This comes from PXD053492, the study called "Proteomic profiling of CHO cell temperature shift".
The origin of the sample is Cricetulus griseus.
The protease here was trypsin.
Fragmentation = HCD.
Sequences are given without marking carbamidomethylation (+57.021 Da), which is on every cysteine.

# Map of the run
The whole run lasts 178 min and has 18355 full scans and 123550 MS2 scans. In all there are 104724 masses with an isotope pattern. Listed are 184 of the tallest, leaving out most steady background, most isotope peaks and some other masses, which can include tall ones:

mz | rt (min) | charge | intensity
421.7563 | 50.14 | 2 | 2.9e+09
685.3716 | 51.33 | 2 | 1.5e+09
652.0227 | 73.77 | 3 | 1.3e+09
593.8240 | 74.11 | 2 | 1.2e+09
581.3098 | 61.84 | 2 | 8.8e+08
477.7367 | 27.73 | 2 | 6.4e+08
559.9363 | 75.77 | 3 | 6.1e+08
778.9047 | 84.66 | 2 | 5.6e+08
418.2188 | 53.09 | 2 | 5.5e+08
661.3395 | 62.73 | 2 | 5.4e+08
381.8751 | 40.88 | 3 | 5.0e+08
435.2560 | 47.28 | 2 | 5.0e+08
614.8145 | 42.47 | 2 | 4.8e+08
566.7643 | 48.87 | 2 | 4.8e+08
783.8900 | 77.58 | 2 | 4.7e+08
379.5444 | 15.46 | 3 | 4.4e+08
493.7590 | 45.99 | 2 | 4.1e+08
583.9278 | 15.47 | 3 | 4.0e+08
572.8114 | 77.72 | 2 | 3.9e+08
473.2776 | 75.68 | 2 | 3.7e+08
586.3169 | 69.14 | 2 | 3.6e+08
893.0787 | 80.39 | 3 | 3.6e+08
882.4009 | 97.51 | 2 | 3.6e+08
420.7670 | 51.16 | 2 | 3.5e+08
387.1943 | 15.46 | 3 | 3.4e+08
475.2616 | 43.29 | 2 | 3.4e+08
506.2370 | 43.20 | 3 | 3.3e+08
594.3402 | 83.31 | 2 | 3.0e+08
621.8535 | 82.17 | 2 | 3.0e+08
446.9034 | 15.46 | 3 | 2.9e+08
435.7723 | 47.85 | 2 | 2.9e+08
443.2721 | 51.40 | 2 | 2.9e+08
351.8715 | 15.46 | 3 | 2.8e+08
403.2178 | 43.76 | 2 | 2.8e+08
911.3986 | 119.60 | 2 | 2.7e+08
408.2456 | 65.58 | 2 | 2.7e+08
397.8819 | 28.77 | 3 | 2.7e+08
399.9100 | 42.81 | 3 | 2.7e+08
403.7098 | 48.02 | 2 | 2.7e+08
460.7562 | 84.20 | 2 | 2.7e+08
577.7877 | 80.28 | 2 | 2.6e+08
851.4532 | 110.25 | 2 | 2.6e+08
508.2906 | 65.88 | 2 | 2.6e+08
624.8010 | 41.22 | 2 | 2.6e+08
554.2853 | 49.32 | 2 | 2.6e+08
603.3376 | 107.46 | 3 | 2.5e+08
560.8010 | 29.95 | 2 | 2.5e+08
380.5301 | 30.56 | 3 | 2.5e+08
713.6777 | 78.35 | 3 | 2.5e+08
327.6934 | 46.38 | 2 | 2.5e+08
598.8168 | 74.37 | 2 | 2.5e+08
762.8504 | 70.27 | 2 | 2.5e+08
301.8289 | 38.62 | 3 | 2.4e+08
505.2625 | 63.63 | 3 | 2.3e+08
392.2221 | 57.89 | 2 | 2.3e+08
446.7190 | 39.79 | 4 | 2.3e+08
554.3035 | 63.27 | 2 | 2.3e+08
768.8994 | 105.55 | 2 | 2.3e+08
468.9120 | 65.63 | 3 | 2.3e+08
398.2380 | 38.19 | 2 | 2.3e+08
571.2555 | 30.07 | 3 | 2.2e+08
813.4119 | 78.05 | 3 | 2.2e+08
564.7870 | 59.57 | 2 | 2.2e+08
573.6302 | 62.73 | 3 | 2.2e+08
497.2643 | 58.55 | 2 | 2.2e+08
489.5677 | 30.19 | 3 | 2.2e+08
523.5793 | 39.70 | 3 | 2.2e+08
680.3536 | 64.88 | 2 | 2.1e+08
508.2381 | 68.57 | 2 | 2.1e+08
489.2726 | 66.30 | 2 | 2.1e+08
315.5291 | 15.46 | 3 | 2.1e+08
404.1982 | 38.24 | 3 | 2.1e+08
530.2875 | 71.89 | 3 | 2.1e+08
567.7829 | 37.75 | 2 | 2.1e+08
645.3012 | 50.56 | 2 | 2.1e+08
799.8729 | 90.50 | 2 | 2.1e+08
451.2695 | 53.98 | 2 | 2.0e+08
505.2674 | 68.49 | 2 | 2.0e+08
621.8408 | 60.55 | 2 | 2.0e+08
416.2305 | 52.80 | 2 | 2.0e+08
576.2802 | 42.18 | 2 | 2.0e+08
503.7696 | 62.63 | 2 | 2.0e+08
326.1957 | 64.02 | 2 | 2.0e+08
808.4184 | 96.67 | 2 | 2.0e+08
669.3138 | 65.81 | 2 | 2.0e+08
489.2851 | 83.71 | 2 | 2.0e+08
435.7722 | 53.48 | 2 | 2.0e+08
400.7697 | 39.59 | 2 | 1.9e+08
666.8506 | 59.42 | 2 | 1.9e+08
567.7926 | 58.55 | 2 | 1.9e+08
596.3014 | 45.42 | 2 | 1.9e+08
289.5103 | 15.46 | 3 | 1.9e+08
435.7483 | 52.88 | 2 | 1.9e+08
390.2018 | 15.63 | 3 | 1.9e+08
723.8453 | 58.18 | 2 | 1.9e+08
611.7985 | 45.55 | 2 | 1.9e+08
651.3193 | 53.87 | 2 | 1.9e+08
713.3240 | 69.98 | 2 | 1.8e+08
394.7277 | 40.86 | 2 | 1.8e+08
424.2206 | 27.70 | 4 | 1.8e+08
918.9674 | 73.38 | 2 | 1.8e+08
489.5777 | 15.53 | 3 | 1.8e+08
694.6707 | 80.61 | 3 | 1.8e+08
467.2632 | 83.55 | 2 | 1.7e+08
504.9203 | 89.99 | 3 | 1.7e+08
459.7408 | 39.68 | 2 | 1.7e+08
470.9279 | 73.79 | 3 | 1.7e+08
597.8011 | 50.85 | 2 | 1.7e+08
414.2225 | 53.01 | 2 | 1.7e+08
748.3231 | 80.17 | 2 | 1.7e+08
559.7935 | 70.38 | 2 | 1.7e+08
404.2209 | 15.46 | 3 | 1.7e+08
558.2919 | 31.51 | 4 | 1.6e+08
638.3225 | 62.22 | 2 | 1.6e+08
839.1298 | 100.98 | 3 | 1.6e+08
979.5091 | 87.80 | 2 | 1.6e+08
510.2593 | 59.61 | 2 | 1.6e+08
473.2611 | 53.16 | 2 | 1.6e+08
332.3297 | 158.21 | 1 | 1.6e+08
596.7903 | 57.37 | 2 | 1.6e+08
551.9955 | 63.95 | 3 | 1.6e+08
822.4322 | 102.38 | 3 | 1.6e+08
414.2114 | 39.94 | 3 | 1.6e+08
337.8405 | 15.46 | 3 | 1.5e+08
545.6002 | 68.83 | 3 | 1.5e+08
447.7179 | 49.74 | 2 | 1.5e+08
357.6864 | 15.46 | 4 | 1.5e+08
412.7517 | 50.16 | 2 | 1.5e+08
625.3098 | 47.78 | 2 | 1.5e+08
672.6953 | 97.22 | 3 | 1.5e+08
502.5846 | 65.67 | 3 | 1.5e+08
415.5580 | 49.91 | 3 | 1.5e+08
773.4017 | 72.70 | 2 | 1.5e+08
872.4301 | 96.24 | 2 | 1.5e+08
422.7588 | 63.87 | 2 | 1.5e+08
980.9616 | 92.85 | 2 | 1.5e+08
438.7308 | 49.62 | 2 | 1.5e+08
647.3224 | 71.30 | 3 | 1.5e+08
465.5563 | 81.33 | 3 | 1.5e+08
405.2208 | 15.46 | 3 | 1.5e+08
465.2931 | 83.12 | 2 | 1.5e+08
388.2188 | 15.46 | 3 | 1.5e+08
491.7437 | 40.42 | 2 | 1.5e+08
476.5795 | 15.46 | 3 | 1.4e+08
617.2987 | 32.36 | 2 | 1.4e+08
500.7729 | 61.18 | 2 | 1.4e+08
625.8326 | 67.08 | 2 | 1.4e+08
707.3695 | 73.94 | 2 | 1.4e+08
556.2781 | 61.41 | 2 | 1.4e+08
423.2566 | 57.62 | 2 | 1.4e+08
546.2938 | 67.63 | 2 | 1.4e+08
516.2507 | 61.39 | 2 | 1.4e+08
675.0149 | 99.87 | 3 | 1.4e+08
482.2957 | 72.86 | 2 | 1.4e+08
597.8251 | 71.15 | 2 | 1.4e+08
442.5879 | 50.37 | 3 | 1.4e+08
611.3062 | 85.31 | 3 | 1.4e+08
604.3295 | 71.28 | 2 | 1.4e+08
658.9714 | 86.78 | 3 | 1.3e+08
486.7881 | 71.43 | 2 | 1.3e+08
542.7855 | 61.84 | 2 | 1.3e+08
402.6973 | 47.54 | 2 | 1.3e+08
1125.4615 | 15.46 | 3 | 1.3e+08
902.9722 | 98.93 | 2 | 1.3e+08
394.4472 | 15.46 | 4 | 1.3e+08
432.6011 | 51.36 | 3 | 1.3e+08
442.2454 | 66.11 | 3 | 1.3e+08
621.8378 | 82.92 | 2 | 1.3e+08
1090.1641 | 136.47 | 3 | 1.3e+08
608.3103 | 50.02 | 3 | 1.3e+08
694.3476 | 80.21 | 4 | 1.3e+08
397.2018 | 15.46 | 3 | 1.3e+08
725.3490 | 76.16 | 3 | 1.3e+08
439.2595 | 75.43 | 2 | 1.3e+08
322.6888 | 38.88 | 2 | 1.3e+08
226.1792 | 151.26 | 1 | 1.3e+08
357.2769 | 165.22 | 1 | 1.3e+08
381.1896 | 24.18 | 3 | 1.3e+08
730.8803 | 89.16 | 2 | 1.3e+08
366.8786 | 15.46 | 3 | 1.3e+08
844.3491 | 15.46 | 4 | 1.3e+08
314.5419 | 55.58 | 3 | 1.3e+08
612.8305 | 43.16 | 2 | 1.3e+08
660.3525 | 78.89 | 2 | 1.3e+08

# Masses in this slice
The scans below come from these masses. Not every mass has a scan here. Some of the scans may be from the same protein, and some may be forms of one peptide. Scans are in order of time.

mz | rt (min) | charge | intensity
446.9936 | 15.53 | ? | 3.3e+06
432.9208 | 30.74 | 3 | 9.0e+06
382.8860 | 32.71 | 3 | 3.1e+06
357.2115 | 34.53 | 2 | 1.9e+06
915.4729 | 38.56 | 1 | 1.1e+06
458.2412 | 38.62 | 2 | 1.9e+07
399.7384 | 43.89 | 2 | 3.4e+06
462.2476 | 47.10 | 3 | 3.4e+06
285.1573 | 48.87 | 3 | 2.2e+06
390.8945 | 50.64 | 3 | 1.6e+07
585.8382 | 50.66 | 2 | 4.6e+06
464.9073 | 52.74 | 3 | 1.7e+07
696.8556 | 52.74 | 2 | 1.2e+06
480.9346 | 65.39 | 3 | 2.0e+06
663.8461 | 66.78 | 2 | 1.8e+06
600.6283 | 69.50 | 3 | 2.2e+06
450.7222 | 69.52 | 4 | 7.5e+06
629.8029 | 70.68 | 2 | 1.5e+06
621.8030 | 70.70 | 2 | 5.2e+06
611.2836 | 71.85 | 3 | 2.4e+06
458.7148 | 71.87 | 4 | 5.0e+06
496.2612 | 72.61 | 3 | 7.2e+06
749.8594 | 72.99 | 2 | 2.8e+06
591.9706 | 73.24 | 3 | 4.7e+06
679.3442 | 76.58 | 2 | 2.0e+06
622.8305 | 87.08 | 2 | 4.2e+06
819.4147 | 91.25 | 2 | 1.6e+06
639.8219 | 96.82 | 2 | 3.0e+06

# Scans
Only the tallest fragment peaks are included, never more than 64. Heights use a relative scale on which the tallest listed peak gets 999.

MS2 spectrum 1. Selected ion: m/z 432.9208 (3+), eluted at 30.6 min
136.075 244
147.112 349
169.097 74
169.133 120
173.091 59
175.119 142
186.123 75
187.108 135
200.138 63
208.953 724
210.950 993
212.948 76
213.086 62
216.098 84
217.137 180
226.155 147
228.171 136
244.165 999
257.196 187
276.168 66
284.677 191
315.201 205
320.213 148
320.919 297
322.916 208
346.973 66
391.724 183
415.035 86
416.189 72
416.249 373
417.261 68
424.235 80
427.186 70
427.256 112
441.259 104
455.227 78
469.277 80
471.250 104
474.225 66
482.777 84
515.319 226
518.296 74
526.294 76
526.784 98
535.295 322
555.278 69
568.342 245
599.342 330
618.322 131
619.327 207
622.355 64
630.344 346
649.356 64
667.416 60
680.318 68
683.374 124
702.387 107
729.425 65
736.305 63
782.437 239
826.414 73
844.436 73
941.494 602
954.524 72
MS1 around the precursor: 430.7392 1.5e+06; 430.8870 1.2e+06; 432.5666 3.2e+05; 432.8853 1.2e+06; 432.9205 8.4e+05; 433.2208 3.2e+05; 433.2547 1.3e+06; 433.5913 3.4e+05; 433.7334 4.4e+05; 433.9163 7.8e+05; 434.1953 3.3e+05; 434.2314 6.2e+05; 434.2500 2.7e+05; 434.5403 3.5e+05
Top hit: VKKPDVDVTAPK
Probability correct: 0.99
Lower-ranked matches: none found
Protein: Neuroblast differentiation-associated protein AHNAK isoform X20 (Ahnak, A0A9J7GVT0)
Peak identities: 147.112 y1, 244.165 y2, 315.201 y3, 416.249 y4, 515.319 y5, 630.344 y6, 844.436 y8, 941.494 y9, 471.250 y9^2, 535.295 y10^2, 599.342 y11^2, 228.171 b2, 568.342 b5, 284.677 b5^2, 667.416 b6, 782.437 b7, 391.724 b7^2, 441.259 b8^2, 226.155 y2-H2O, 526.294 y10-H2O^2, 526.784 y10-NH3^2, 482.777 b9-H2O^2, 518.296 b10-H2O^2, 169.097 internal-AP, 173.091 internal-TA, 213.086 internal-PD, 257.196 internal-KK, 469.277 internal-KKPD

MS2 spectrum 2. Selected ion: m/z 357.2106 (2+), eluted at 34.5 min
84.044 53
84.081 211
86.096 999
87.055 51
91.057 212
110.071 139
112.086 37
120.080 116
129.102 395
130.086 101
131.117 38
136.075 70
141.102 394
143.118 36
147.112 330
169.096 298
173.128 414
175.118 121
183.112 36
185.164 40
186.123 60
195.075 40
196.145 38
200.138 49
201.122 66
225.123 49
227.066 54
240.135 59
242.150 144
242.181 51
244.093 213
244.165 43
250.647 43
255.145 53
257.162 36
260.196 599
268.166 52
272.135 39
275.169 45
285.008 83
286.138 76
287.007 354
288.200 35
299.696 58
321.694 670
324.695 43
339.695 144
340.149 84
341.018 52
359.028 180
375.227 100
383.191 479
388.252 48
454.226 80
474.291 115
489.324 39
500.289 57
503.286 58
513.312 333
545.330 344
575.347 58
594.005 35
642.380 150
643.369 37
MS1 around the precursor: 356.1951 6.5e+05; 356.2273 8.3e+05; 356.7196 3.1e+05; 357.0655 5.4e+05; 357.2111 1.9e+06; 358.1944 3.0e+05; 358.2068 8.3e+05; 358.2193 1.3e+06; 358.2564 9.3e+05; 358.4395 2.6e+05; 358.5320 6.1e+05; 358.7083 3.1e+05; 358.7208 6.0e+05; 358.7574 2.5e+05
Top hit: APAVDIK
Probability correct: 0.99
Lower-ranked matches: none found
Protein: Neuroblast differentiation-associated protein AHNAK isoform X20 (Ahnak, A0A9J7GVT0)
Peak identities: 147.112 y1, 260.196 y2, 375.227 y3, 474.291 y4, 545.330 y5, 642.380 y6, 321.694 y6^2, 169.096 b2, 240.135 b3, 454.226 b5, 129.102 y1-H2O, 130.086 y1-NH3, 141.102 a2, 268.166 internal-PAV, 286.138 internal-AVD, 383.191 internal-PAVD, 84.081 immonium K-NH3, 86.096 immonium L/I

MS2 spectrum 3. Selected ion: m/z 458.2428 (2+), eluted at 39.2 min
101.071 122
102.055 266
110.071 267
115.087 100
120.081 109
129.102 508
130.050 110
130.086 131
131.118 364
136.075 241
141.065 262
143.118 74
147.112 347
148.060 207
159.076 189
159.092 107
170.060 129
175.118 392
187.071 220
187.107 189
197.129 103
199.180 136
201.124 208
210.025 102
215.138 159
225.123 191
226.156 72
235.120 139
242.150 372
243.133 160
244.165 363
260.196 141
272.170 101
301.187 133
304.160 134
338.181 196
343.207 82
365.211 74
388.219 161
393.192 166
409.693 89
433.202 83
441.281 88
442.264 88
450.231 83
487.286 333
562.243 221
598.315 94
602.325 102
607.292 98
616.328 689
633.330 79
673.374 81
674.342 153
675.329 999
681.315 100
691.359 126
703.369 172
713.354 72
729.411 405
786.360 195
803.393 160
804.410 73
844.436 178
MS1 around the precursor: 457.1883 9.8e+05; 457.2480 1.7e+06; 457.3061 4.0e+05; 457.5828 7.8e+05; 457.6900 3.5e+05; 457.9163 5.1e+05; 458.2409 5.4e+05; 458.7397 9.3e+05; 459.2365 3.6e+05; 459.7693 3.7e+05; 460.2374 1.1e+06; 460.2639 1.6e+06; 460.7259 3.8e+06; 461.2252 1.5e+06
Top hit: ADIEVSGPK
Probability correct: 0.99
Lower-ranked matches: none found
Protein: Neuroblast differentiation-associated protein AHNAK isoform X20 (Ahnak, A0A9J7GVT0)
Peak identities: 147.112 y1, 244.165 y2, 301.187 y3, 388.219 y4, 487.286 y5, 616.328 y6, 729.411 y7, 365.211 y7^2, 844.436 y8, 187.071 b2, 129.102 y1-H2O, 130.086 y1-NH3, 226.156 y2-H2O, 598.315 y6-H2O, 159.076 a2, 102.055 immonium E

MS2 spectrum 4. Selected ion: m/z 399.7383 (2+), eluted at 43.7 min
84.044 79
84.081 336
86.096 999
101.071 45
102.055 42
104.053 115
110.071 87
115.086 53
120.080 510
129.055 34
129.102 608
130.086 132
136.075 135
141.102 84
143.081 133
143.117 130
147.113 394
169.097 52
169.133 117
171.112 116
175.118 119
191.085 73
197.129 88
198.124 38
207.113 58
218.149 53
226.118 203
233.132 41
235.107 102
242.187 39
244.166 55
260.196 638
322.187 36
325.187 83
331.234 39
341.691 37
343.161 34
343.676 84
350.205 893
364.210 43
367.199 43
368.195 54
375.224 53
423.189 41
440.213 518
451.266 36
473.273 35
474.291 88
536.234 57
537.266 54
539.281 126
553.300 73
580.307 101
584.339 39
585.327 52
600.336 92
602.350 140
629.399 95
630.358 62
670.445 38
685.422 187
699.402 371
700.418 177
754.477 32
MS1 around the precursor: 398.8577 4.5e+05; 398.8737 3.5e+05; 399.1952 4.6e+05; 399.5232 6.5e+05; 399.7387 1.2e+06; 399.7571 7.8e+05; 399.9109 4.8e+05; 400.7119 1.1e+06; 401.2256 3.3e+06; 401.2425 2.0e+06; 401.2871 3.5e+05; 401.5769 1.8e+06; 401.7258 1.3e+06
Top hit: VPQVDIK
Probability correct: 0.99
Lower-ranked matches: none found
Protein: Neuroblast differentiation-associated protein AHNAK isoform X20 (Ahnak, A0A9J7GVT0)
Peak identities: 147.113 y1, 260.196 y2, 375.224 y3, 474.291 y4, 602.350 y5, 699.402 y6, 350.205 y6^2, 197.129 b2, 325.187 b3, 539.281 b5, 129.102 y1-H2O, 130.086 y1-NH3, 242.187 y2-H2O, 584.339 y5-H2O, 585.327 y5-NH3, 341.691 y6-NH3^2, 169.133 a2, 198.124 internal-PQ-CO, 226.118 internal-PQ, 343.161 internal-QVD, 440.213 internal-PQVD, 553.300 internal-PQVDI, 84.044 immonium Q-NH3, 84.081 immonium K-NH3, 86.096 immonium L/I, 101.071 immonium Q

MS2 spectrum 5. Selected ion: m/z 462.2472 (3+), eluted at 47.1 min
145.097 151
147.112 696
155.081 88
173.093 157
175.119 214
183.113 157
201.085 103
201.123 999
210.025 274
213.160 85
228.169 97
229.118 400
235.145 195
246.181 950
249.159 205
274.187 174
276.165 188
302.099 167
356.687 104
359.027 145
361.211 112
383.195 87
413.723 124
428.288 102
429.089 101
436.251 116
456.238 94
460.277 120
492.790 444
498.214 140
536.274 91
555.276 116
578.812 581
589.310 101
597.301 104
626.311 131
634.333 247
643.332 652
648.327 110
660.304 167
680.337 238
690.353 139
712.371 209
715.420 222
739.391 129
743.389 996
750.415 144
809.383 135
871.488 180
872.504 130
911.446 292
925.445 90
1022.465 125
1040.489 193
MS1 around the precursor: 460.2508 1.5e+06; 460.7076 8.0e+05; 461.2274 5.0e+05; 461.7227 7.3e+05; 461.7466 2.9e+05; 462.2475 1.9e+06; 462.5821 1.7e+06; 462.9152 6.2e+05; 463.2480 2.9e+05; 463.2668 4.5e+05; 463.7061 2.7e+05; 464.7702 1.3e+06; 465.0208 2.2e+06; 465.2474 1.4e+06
Top hit: VEGDLKGPEVDVK
Probability correct: 0.99
Lower-ranked matches: none found
Protein: Neuroblast differentiation-associated protein AHNAK isoform X20 (Ahnak, A0A9J7GVT0)
Peak identities: 147.112 y1, 246.181 y2, 361.211 y3, 460.277 y4, 589.310 y5, 743.389 y7, 871.488 y8, 436.251 y8^2, 492.790 y9^2, 578.812 y11^2, 643.332 y12^2, 229.118 b2, 228.169 y2-H2O, 634.333 y12-H2O^2, 201.123 a2, 456.238 p-H2O^3, 155.081 internal-GP, 302.099 internal-EGD, 383.195 internal-GPEV

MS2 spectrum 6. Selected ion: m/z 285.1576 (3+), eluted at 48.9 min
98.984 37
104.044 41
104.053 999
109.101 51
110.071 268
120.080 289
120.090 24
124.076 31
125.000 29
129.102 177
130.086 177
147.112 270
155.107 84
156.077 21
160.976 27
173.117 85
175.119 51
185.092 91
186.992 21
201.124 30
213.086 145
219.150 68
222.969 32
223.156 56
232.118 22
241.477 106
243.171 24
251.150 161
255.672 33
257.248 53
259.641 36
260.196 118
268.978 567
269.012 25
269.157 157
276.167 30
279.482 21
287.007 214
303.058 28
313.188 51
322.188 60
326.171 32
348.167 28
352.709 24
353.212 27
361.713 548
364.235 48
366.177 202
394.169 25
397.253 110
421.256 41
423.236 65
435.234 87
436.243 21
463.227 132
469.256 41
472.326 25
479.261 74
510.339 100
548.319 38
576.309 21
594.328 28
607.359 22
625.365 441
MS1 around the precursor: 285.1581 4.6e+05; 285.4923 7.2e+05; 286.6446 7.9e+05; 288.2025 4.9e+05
Top hit: MPDLHLK
Probability correct: 0.99
Lower-ranked matches: none found
Protein: Neuroblast differentiation-associated protein AHNAK isoform X20 (Ahnak, A0A9J7GVT0)
Peak identities: 147.112 y1, 260.196 y2, 397.253 y3, 510.339 y4, 255.672 y4^2, 625.365 y5, 313.188 y5^2, 361.713 y6^2, 241.477 y6^3, 129.102 y1-H2O, 130.086 y1-NH3, 243.171 y2-NH3, 607.359 y5-H2O, 352.709 y6-H2O^2, 279.482 p-NH3^3, 185.092 internal-PD-CO, 213.086 internal-PD, 223.156 internal-LH-CO, 251.150 internal-LH, 326.171 internal-PDL, 364.235 internal-LHL, 366.177 internal-DLH, 463.227 internal-PDLH, 479.261 internal-DLHL, 576.309 internal-PDLHL, 104.053 immonium M, 110.071 immonium H

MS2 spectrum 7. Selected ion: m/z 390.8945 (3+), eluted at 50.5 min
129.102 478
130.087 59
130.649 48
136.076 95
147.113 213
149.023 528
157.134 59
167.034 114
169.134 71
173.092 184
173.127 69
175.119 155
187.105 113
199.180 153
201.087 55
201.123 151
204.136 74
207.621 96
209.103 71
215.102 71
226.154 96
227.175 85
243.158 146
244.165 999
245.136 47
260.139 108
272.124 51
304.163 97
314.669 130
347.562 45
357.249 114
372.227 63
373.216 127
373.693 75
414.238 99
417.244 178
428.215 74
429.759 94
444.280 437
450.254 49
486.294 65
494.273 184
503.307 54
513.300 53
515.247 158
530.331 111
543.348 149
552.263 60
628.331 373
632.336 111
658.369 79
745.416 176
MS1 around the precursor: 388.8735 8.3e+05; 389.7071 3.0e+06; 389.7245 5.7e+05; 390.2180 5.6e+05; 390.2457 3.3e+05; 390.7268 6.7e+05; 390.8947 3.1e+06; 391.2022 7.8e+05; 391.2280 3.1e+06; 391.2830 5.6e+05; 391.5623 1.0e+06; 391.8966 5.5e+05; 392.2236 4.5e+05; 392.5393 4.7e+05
Top hit: IKGDVDVSLPK
Probability correct: 0.99
Lower-ranked matches: none found
Protein: Neuroblast differentiation-associated protein AHNAK isoform X20 (Ahnak, A0A9J7GVT0)
Peak identities: 147.113 y1, 244.165 y2, 357.249 y3, 444.280 y4, 543.348 y5, 658.369 y6, 414.238 b4, 207.621 b4^2, 513.300 b5, 628.331 b6, 314.669 b6^2, 129.102 y1-H2O, 130.087 y1-NH3, 226.154 y2-H2O, 272.124 internal-GDV

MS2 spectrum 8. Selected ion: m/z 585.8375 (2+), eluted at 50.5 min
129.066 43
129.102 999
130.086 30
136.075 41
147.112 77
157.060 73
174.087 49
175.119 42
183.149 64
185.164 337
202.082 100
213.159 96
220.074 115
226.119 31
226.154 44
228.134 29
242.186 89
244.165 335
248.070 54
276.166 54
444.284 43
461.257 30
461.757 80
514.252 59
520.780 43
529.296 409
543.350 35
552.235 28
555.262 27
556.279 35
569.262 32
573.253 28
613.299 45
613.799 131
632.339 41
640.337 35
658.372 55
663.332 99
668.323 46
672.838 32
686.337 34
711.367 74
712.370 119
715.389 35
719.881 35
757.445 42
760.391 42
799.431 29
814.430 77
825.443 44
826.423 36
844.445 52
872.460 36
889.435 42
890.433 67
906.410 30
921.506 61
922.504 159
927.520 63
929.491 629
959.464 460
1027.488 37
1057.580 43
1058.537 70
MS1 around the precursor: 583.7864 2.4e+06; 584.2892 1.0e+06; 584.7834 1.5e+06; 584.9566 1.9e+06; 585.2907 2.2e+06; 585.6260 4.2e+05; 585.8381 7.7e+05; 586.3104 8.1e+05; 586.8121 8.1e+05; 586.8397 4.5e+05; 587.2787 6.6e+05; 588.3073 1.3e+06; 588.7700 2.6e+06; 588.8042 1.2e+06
Same neutral mass as scan 7, at another charge and at about the same time. The peaks in common include that scan's y1, y2, y4, y5 and y6.
Top hit: IKGDVDVSLPK
Probability correct: 0.99
Lower-ranked matches: none found
Protein: Neuroblast differentiation-associated protein AHNAK isoform X20 (Ahnak, A0A9J7GVT0)
Peak identities: 147.112 y1, 244.165 y2, 444.284 y4, 543.350 y5, 658.372 y6, 757.445 y7, 872.460 y8, 929.491 y9, 1057.580 y10, 529.296 y10^2, 242.186 b2, 814.430 b8, 927.520 b9, 129.102 y1-H2O, 130.086 y1-NH3, 226.154 y2-H2O, 520.780 y10-NH3^2

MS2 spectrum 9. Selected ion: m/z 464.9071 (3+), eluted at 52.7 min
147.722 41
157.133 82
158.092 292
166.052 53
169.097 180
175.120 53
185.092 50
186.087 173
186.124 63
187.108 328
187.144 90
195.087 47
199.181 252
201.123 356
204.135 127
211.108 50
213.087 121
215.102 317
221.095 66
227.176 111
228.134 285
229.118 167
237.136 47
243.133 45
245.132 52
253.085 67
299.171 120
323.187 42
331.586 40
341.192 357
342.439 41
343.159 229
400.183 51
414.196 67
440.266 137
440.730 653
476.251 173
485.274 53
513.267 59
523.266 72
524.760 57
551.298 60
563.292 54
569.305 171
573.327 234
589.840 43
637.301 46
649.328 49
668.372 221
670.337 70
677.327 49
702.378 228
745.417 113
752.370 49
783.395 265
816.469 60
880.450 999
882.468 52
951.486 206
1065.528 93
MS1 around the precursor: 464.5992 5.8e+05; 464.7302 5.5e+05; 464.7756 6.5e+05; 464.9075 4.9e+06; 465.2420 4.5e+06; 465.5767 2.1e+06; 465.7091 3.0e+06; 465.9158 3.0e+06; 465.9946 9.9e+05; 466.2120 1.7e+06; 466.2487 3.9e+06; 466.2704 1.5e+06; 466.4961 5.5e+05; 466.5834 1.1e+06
Top hit: VDINAPDVEVHGK
Probability correct: 0.99
Lower-ranked matches: none found
Protein: Neuroblast differentiation-associated protein AHNAK isoform X20 (Ahnak, A0A9J7GVT0)
Peak identities: 204.135 y2, 341.192 y3, 440.266 y4, 569.305 y5, 668.372 y6, 783.395 y7, 880.450 y8, 440.730 y8^2, 951.486 y9, 476.251 y9^2, 1065.528 y10, 215.102 b2, 513.267 b5, 186.124 y2-H2O, 551.298 y5-H2O, 524.760 y10-NH3^2, 187.108 a2, 485.274 a5, 158.092 internal-NA-CO, 169.097 internal-AP, 185.092 internal-PD-CO, 186.087 internal-NA, 195.087 internal-HG, 201.123 internal-DI-CO, 213.087 internal-PD, 228.134 internal-IN, 229.118 internal-DI, 237.136 internal-VH, 299.171 internal-INA, 343.159 internal-DIN, 414.196 internal-DINA, 677.327 internal-PDVEVH

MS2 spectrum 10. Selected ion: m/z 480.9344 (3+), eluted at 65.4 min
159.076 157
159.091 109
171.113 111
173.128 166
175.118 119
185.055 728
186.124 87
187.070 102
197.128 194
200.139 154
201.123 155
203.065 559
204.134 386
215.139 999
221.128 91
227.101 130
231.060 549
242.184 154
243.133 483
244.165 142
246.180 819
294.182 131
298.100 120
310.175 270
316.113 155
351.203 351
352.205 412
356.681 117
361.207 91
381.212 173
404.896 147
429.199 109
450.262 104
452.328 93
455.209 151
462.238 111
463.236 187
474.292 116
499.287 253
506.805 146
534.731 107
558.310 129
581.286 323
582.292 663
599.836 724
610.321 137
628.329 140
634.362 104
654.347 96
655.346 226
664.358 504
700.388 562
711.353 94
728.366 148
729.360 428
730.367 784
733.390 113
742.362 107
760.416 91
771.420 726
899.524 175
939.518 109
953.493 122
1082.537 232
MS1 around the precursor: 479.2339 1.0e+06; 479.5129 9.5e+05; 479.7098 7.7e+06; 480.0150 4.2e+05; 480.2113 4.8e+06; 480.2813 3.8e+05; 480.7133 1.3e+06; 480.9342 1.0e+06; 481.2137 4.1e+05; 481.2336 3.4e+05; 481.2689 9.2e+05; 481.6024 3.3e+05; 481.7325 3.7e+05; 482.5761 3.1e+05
Top hit: LEGELKAPELDVK
Probability correct: 0.99
Lower-ranked matches: none found
Protein: Neuroblast differentiation-associated protein AHNAK isoform X20 (Ahnak, A0A9J7GVT0)
Peak identities: 246.180 y2, 361.207 y3, 474.292 y4, 700.388 y6, 771.420 y7, 899.524 y8, 450.262 y8^2, 506.805 y9^2, 599.836 y11^2, 664.358 y12^2, 243.133 b2, 429.199 b4, 655.346 y12-H2O^2, 215.139 a2, 298.100 internal-EGE-H2O, 316.113 internal-EGE, 455.209 internal-PELD

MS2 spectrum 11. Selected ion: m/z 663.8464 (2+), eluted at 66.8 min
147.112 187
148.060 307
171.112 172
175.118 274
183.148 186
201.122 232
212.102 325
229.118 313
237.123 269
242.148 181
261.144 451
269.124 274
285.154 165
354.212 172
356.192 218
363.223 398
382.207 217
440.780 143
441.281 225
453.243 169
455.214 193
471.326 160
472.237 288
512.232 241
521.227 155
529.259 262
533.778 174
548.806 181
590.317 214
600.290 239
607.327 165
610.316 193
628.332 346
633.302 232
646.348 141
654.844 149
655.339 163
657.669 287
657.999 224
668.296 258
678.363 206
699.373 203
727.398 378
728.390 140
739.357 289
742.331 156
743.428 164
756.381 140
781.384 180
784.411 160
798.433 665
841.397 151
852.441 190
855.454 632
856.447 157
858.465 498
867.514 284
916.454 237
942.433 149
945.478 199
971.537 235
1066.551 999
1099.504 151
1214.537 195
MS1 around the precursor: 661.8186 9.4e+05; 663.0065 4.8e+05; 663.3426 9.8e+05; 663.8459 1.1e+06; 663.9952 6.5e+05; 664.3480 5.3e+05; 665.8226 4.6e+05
Top hit: VKGDLDVAGPNLE
Probability correct: 0.99
Lower-ranked matches: none found
Protein: Neuroblast differentiation-associated protein AHNAK isoform X20 (Ahnak, A0A9J7GVT0)
Peak identities: 148.060 y1, 261.144 y2, 472.237 y4, 529.259 y5, 600.290 y6, 699.373 y7, 628.332 b6, 727.398 b7, 798.433 b8, 855.454 b9, 1066.551 b11, 533.778 b11^2, 590.317 b12^2, 455.214 y4-NH3, 512.232 y5-NH3, 382.207 b4-H2O, 610.316 b6-H2O, 654.844 p-H2O^2, 655.339 p-NH3^2, 269.124 internal-GPN

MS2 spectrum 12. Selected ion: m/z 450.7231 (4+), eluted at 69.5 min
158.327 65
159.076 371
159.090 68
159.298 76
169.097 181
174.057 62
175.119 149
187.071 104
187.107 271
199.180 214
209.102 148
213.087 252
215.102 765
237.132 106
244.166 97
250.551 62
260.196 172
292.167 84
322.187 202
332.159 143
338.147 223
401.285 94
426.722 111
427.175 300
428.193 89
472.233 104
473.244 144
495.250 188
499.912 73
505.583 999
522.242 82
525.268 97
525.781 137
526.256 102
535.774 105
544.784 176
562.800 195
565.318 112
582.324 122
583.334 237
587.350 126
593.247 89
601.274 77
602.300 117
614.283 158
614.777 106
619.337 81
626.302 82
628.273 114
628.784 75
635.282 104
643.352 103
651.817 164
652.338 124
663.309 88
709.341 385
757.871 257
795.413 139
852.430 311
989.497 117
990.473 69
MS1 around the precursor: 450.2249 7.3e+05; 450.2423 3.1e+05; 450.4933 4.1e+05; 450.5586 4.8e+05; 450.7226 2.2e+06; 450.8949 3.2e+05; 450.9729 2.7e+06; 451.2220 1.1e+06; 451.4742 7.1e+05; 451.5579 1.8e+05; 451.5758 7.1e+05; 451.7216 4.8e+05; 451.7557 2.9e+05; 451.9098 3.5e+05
Top hit: VDAPDVDVHGPDWHLK
Probability correct: 0.99
Lower-ranked matches: none found
Protein: Neuroblast differentiation-associated protein AHNAK isoform X20 (Ahnak, A0A9J7GVT0)
Peak identities: 260.196 y2, 583.334 y4, 292.167 y4^2, 795.413 y6, 852.430 y7, 426.722 y7^2, 989.497 y8, 495.250 y8^2, 544.784 y9^2, 602.300 y10^2, 709.341 y12^2, 757.871 y13^2, 505.583 y13^3, 215.102 b2, 535.774 y9-H2O^2, 187.107 a2, 159.076 internal-DA-CO, 169.097 internal-AP, 187.071 internal-DA, 213.087 internal-PD, 237.132 internal-VH, 663.309 internal-PDVDVH, 159.090 immonium W

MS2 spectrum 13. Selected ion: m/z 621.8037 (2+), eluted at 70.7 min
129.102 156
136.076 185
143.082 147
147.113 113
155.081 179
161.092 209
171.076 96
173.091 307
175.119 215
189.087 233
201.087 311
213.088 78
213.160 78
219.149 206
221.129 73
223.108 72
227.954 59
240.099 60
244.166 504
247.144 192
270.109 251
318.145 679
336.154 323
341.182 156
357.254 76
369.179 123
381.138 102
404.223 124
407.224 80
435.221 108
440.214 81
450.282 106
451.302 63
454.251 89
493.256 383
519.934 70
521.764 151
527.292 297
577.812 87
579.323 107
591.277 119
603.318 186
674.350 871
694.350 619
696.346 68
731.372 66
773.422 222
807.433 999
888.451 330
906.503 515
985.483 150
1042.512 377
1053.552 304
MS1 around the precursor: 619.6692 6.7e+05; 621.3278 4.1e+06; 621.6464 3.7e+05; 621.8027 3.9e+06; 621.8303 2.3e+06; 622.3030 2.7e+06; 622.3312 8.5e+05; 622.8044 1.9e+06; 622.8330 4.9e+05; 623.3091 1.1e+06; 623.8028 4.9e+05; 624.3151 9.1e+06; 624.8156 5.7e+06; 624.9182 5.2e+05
Top hit: AEGPDVAMDLPK
Probability correct: 0.99
Lower-ranked matches: none found
Protein: Neuroblast differentiation-associated protein AHNAK isoform X20 (Ahnak, A0A9J7GVT0)
Peak identities: 147.113 y1, 244.166 y2, 357.254 y3, 603.318 y5, 674.350 y6, 773.422 y7, 888.451 y8, 493.256 y9^2, 1042.512 y10, 521.764 y10^2, 201.087 b2, 129.102 y1-H2O, 240.099 b3-H2O, 173.091 a2, 270.109 internal-GPD, 369.179 internal-GPDV
Likely interfering peptide: STFVLDEFKR (2+, m/z 621.33): 175.119 y1, 189.087 b2, 336.154 b3, 435.221 b4, 450.282 y3, 579.323 y4, 694.350 y5, 807.433 y6, 906.503 y7

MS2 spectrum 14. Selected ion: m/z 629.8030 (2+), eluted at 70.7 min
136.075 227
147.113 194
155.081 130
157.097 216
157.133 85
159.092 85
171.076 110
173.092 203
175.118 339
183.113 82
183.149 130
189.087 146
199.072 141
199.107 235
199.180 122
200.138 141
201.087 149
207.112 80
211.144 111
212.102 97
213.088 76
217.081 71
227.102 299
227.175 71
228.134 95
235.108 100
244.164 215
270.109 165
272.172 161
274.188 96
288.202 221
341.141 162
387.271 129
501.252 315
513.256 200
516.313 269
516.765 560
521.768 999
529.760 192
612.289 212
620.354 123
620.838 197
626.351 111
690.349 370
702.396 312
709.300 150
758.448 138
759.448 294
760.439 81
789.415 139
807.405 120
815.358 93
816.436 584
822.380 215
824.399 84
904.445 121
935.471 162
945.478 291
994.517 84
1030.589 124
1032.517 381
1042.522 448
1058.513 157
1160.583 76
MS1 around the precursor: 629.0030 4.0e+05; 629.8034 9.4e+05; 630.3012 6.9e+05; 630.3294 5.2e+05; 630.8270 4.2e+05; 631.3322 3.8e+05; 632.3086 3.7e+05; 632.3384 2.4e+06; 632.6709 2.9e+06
Compared with scan 13, this peptide measures about 16.00 Da heavier. Recurring here: that scan's b2, y1 and y2. Moved by the same mass, divided by the ion's charge: scan 13's y6 to 690.349, y7 to 789.415, y8 to 904.445, y9^2 to 501.252, y10 to 1058.513.
Top hit: AEGPDVAM(+15.99)DLPK
Probability correct: 0.95
Lower-ranked matches: none found
Protein: Neuroblast differentiation-associated protein AHNAK isoform X20 (Ahnak, A0A9J7GVT0)
Peak identities: 147.113 y1, 244.164 y2, 690.349 y6, 789.415 y7, 904.445 y8, 501.252 y9^2, 1058.513 y10, 529.760 y10^2, 201.087 b2, 626.351 y6-CH4SO, 994.517 y10-CH4SO, 173.092 a2

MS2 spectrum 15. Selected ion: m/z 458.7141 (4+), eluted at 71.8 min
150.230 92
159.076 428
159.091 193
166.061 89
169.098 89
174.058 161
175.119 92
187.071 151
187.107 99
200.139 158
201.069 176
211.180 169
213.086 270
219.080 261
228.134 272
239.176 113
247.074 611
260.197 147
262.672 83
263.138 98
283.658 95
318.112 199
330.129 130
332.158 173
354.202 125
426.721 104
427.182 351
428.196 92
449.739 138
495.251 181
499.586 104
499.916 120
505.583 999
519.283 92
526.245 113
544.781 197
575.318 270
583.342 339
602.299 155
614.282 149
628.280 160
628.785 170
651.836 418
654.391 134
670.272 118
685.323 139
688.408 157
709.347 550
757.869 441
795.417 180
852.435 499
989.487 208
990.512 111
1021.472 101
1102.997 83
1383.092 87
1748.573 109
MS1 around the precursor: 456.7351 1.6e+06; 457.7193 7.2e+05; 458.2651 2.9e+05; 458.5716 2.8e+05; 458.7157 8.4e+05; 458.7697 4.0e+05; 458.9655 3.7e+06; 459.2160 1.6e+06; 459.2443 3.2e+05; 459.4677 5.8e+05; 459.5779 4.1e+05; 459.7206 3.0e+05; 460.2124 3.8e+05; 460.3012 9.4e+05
Top hit: MDAPDVDVHGPDWHLK
Probability correct: 0.99
Lower-ranked matches: none found
Protein: Neuroblast differentiation-associated protein AHNAK isoform X20 (Ahnak, A0A9J7GVT0)
Peak identities: 260.197 y2, 583.342 y4, 795.417 y6, 852.435 y7, 426.721 y7^2, 989.487 y8, 495.251 y8^2, 544.781 y9^2, 602.299 y10^2, 651.836 y11^2, 709.347 y12^2, 757.869 y13^2, 505.583 y13^3, 247.074 b2, 318.112 b3, 283.658 y4-NH3^2, 219.080 a2, 159.076 internal-DA-CO, 169.098 internal-AP, 187.071 internal-DA, 213.086 internal-PD, 330.129 internal-DVD, 427.182 internal-PDVD, 159.091 immonium W

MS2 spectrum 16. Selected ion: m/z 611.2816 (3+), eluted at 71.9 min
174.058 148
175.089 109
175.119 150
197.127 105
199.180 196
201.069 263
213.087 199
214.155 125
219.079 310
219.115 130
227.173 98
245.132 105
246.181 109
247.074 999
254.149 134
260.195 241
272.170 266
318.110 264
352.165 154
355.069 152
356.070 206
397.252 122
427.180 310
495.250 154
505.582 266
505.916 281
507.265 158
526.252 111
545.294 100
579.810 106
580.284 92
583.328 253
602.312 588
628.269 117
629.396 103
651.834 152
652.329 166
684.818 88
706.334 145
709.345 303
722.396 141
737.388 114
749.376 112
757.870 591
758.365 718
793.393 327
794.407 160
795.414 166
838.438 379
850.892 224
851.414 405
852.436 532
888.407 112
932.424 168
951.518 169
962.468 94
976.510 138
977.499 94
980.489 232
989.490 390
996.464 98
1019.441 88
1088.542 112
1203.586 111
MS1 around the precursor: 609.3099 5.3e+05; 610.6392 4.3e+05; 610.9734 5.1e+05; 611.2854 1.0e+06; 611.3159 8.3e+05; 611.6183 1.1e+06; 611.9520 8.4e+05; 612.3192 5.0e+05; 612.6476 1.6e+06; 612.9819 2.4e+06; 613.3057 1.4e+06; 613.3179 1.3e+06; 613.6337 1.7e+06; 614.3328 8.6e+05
Same neutral mass as scan 15, in a different charge state and at about the same time. Recurring here: scan 15's y6, y7, y8, y8^2, y11^2, y12^2, y13^2 and y13^3.
Top hit: MDAPDVDVHGPDWHLK
Probability correct: 0.99
Lower-ranked matches: none found
Protein: Neuroblast differentiation-associated protein AHNAK isoform X20 (Ahnak, A0A9J7GVT0)
Peak identities: 260.195 y2, 397.252 y3, 583.328 y4, 795.414 y6, 852.436 y7, 989.490 y8, 495.250 y8^2, 1088.542 y9, 1203.586 y10, 651.834 y11^2, 709.345 y12^2, 757.870 y13^2, 505.582 y13^3, 793.393 y14^2, 850.892 y15^2, 247.074 b2, 318.110 b3, 1019.441 b10-H2O, 219.079 a2, 427.180 internal-PDVD, 526.252 internal-PDVDV, 505.916 y13^3 M+1, 758.365 y13^2 M+1

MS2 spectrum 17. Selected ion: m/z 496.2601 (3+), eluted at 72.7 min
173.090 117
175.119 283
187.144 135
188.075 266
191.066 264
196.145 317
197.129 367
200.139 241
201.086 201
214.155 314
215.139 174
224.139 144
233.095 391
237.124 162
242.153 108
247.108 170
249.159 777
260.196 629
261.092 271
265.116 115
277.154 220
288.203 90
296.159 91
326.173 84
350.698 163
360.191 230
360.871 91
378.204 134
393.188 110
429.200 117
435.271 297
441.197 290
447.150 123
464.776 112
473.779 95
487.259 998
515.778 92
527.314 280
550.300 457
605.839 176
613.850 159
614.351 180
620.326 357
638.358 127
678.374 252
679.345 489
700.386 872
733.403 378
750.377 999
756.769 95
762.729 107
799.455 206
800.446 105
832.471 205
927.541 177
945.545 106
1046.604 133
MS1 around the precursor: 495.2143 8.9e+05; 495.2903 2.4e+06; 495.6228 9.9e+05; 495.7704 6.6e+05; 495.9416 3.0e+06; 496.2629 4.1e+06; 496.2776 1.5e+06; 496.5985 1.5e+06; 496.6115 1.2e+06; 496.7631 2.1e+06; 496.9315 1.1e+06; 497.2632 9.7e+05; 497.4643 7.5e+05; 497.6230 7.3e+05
Top hit: MEGEIKVPEVDIK
Probability correct: 0.90
Lower-ranked matches: none found
Protein: Neuroblast differentiation-associated protein AHNAK isoform X20 (Ahnak, A0A9J7GVT0)
Peak identities: 260.196 y2, 700.386 y6, 350.698 y6^2, 799.455 y7, 927.541 y8, 613.850 y11^2, 678.374 y12^2, 261.092 b2, 447.150 b4, 233.095 a2, 326.173 internal-VPE, 429.200 internal-EGEI, 441.197 internal-PEVD, 614.351 y11^2 M+1
Likely interfering peptide: YLYTLVITDKEK (3+, m/z 495.94): 277.154 b2, 620.326 y5, 733.403 y6, 832.471 y7, 1046.604 y9

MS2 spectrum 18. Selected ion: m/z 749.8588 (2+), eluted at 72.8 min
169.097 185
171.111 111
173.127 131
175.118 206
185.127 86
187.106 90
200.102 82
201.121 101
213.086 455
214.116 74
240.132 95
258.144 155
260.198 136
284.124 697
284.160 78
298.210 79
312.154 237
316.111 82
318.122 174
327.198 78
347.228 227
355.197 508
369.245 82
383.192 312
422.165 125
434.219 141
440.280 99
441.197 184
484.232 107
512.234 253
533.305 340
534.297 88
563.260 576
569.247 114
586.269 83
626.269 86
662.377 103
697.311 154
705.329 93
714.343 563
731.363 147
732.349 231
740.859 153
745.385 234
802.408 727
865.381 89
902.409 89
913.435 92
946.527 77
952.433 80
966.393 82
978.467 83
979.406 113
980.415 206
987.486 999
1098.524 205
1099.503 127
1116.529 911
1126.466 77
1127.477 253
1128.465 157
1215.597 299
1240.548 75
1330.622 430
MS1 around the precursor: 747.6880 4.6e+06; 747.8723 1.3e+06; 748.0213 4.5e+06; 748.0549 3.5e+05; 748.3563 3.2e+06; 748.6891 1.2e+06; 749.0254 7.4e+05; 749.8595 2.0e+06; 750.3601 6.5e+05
Top hit: APDVEGQGPDWSLK
Probability correct: 0.99
Lower-ranked matches: none found
Protein: Neuroblast differentiation-associated protein AHNAK isoform X20 (Ahnak, A0A9J7GVT0)
Peak identities: 260.198 y2, 347.228 y3, 533.305 y4, 745.385 y6, 802.408 y7, 987.486 y9, 1116.529 y10, 1215.597 y11, 1330.622 y12, 714.343 y13^2, 169.097 b2, 284.124 b3, 383.192 b4, 512.234 b5, 697.311 b7, 913.435 y8-NH3, 1098.524 y10-H2O, 1099.503 y10-NH3, 705.329 y13-H2O^2, 355.197 a4, 740.859 p-H2O^2, 173.127 internal-SL-CO, 201.121 internal-SL, 213.086 internal-PD, 312.154 internal-PDV, 441.197 internal-PDVE

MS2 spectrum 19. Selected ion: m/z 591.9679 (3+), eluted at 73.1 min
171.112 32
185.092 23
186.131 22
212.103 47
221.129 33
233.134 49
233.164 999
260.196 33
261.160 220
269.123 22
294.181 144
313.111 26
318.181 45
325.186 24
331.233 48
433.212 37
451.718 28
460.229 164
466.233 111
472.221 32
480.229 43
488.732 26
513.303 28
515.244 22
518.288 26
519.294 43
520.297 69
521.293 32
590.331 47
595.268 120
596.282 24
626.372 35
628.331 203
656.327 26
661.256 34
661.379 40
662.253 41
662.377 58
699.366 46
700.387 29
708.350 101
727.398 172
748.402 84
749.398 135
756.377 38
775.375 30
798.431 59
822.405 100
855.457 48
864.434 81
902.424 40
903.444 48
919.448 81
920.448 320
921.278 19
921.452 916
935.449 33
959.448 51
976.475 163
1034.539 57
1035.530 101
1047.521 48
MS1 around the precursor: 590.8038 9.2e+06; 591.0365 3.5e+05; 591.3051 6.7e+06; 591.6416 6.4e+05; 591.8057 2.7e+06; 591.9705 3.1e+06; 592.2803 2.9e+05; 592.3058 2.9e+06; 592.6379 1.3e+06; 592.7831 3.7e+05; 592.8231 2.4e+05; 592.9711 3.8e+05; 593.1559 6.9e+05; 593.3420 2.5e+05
Relative to scan 11, the neutral mass is about 447.20 Da heavier. The peaks in common include scan 11's b6, b7, b8, b9 and b12^2. Shifted by that mass: scan 11's y1 to 595.268 (y5 here), y2 to 708.350 (y6 here), y4 to 919.448 (y8 here), y5 to 976.475 (y9 here).
Top hit: VKGDLDVAGPNLEGDFK
Probability correct: 0.99
Lower-ranked matches: none found
Protein: Neuroblast differentiation-associated protein AHNAK isoform X20 (Ahnak, A0A9J7GVT0)
Peak identities: 294.181 y2, 466.233 y4, 595.268 y5, 708.350 y6, 822.405 y7, 919.448 y8, 460.229 y8^2, 976.475 y9, 488.732 y9^2, 1047.521 y10, 513.303 b5, 628.331 b6, 727.398 b7, 798.431 b8, 855.457 b9, 590.331 b12^2, 902.424 y8-NH3, 451.718 y8-NH3^2, 959.448 y9-NH3, 480.229 y9-NH3^2, 515.244 y10-H2O^2, 269.123 internal-GPN, 325.186 internal-PNL
Likely interfering peptide: FLGDSAAGMAIK (2+, m/z 590.80): 260.196 y2, 261.160 b2, 318.181 b3, 331.233 y3, 519.294 y5, 748.402 y8, 920.448 y10

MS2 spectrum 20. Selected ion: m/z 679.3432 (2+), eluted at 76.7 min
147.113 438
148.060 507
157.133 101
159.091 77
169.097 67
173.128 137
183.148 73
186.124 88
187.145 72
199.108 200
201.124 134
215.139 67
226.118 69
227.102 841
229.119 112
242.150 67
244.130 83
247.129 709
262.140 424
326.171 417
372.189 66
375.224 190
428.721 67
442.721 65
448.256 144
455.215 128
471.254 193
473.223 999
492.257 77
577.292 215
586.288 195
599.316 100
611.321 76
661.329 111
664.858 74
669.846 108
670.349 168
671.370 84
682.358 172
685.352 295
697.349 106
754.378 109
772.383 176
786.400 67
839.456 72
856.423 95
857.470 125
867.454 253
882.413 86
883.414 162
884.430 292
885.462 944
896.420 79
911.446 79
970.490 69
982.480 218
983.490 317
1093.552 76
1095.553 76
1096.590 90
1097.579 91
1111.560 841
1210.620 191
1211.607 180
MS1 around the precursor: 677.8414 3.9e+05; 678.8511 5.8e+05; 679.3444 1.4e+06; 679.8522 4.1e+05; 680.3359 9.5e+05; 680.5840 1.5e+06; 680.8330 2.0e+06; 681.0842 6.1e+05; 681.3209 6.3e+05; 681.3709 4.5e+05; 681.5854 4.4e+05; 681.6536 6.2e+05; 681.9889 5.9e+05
Top hit: GKADVDVSLPEVE
Probability correct: 0.99
Lower-ranked matches: none found
Protein: Neuroblast differentiation-associated protein AHNAK isoform X20 (Ahnak, A0A9J7GVT0)
Peak identities: 148.060 y1, 247.129 y2, 473.223 y4, 186.124 b2, 372.189 b4, 471.254 b5, 586.288 b6, 685.352 b7, 772.383 b8, 885.462 b9, 1111.560 b11, 1210.620 b12, 229.119 y2-H2O, 455.215 y4-H2O, 169.097 b2-NH3, 754.378 b8-H2O, 867.454 b9-H2O, 1093.552 b11-H2O, 857.470 a9, 670.349 p-H2O^2, 173.128 internal-SL-CO, 199.108 internal-PE-CO, 201.124 internal-SL, 227.102 internal-PE, 326.171 internal-PEV

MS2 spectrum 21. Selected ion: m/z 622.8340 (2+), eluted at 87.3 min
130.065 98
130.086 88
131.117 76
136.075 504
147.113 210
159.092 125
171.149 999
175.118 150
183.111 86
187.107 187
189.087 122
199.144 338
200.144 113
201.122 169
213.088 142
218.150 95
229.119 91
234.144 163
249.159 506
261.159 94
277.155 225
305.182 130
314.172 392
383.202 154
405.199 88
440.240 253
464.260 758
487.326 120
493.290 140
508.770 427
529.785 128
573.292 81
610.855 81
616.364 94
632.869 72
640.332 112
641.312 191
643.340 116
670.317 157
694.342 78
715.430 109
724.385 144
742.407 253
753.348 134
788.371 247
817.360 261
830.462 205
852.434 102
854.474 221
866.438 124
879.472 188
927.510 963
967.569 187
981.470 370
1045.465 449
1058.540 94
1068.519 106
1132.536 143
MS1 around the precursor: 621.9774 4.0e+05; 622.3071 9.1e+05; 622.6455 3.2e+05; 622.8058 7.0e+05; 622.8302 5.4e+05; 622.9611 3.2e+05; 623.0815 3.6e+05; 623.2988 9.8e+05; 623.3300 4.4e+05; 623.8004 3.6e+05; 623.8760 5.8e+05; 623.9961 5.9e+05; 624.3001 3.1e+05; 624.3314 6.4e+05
Top hit: VSMPDVELNLK
Probability correct: 0.90
Lower-ranked matches: none found
Protein: Neuroblast differentiation-associated protein AHNAK isoform X20 (Ahnak, A0A9J7GVT0)
Peak identities: 147.113 y1, 487.326 y4, 616.364 y5, 715.430 y6, 830.462 y7, 927.510 y8, 464.260 y8^2, 1058.540 y9, 529.785 y9^2, 573.292 y10^2, 187.107 b2, 130.086 y1-NH3

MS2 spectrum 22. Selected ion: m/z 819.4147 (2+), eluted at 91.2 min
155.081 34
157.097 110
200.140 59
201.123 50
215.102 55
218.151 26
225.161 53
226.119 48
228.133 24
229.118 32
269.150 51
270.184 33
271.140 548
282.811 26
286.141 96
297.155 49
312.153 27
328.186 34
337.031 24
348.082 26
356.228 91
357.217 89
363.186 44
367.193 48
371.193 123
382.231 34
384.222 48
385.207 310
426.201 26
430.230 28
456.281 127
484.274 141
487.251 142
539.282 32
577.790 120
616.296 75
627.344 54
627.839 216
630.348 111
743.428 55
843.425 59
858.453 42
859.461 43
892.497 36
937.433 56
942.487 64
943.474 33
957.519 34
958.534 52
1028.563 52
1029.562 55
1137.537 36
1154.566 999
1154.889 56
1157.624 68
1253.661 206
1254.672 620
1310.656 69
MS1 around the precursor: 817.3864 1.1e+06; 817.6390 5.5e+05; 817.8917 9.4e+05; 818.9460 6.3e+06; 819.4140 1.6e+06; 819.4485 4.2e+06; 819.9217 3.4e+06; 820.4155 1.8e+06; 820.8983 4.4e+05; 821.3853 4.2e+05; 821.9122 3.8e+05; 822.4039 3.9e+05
Top hit: VDIGVPDVNIEGPDAK
Probability correct: 0.90
Lower-ranked matches: none found
Protein: Neuroblast differentiation-associated protein AHNAK isoform X20 (Ahnak, A0A9J7GVT0)
Peak identities: 218.151 y2, 430.230 y4, 487.251 y5, 616.296 y6, 843.425 y8, 942.487 y9, 1154.566 y11, 577.790 y11^2, 1310.656 y13, 215.102 b2, 328.186 b3, 385.207 b4, 484.274 b5, 200.140 y2-H2O, 201.123 y2-NH3, 1137.537 y11-NH3, 367.193 b4-H2O, 456.281 a5, 155.081 internal-GP, 157.097 internal-GV, 228.133 internal-NI, 229.118 internal-DI, 286.141 internal-DIG, 312.153 internal-VPD, 426.201 internal-PDVN, 539.282 internal-PDVNI

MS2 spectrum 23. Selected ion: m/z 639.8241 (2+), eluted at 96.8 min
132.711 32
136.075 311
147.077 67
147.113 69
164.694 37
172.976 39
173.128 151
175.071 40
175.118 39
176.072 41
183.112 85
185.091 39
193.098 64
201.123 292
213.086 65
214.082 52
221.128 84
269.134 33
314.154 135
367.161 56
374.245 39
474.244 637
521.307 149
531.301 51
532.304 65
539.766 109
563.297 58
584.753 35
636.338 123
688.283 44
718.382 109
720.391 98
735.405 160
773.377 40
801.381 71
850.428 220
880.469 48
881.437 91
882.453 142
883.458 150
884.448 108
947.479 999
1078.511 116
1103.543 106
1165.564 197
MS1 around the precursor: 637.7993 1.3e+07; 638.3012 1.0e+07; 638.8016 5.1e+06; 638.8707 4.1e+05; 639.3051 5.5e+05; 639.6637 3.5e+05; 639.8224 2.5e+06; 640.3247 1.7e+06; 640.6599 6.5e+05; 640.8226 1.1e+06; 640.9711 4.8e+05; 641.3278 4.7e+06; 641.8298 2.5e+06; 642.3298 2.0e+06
Top hit: ISMPDVDFNLK
Probability correct: 0.99
Lower-ranked matches: none found
Protein: Neuroblast differentiation-associated protein AHNAK isoform X20 (Ahnak, A0A9J7GVT0)
Peak identities: 147.113 y1, 374.245 y3, 521.307 y4, 636.338 y5, 735.405 y6, 850.428 y7, 947.479 y8, 474.244 y8^2, 1078.511 y9, 539.766 y9^2, 1165.564 y10, 201.123 b2, 718.382 y6-NH3, 183.112 b2-H2O, 314.154 b3-H2O, 173.128 a2, 185.091 internal-PD-CO, 213.086 internal-PD

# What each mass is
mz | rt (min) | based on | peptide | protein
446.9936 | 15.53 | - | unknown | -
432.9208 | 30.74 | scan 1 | VKKPDVDVTAPK | Ahnak
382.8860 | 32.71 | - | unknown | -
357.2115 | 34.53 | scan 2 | APAVDIK | Ahnak
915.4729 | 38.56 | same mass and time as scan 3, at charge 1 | ADIEVSGPK | Ahnak
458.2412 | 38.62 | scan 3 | ADIEVSGPK | Ahnak
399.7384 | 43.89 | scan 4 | VPQVDIK | Ahnak
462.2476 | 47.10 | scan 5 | VEGDLKGPEVDVK | Ahnak
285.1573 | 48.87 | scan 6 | MPDLHLK | Ahnak
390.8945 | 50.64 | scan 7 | IKGDVDVSLPK | Ahnak
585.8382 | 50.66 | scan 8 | IKGDVDVSLPK | Ahnak
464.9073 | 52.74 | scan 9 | VDINAPDVEVHGK | Ahnak
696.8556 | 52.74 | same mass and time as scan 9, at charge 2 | VDINAPDVEVHGK | Ahnak
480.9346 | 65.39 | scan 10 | LEGELKAPELDVK | Ahnak
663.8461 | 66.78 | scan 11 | VKGDLDVAGPNLE | Ahnak
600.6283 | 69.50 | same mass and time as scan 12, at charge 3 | VDAPDVDVHGPDWHLK | Ahnak
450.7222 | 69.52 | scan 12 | VDAPDVDVHGPDWHLK | Ahnak
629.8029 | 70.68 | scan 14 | AEGPDVAM(+15.99)DLPK | Ahnak
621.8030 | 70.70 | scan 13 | AEGPDVAMDLPK | Ahnak
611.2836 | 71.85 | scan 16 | MDAPDVDVHGPDWHLK | Ahnak
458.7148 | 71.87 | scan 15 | MDAPDVDVHGPDWHLK | Ahnak
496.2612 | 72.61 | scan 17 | MEGEIKVPEVDIK | Ahnak
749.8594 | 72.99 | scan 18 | APDVEGQGPDWSLK | Ahnak
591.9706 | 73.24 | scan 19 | VKGDLDVAGPNLEGDFK | Ahnak
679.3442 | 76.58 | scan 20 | GKADVDVSLPEVE | Ahnak
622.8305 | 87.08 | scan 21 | VSMPDVELNLK | Ahnak
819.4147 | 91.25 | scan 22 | VDIGVPDVNIEGPDAK | Ahnak
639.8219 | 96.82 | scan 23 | ISMPDVDFNLK | Ahnak

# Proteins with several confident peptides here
- Scans 1, 2, 3, 4, 5, 6, 7, 8, 9, 10, 11, 12, 13, 14, 15, 16, 17, 18, 19, 20, 21, 22 and 23: 20 peptides of Neuroblast differentiation-associated protein AHNAK isoform X20 (Ahnak, A0A9J7GVT0). These scans cover residues 1112-1125, 1226-1232, 1281-1289, 1325-1331, 1463-1475, 1544-1559, 1608-1614, 1618-1633, 1728-1740, 2241-2251, 2266-2278, 2520-2530, 2605-2617, 3188-3212, 3230-3240, 3244-3260, 3304-3315 and 3399-3414 of its 5551 residues.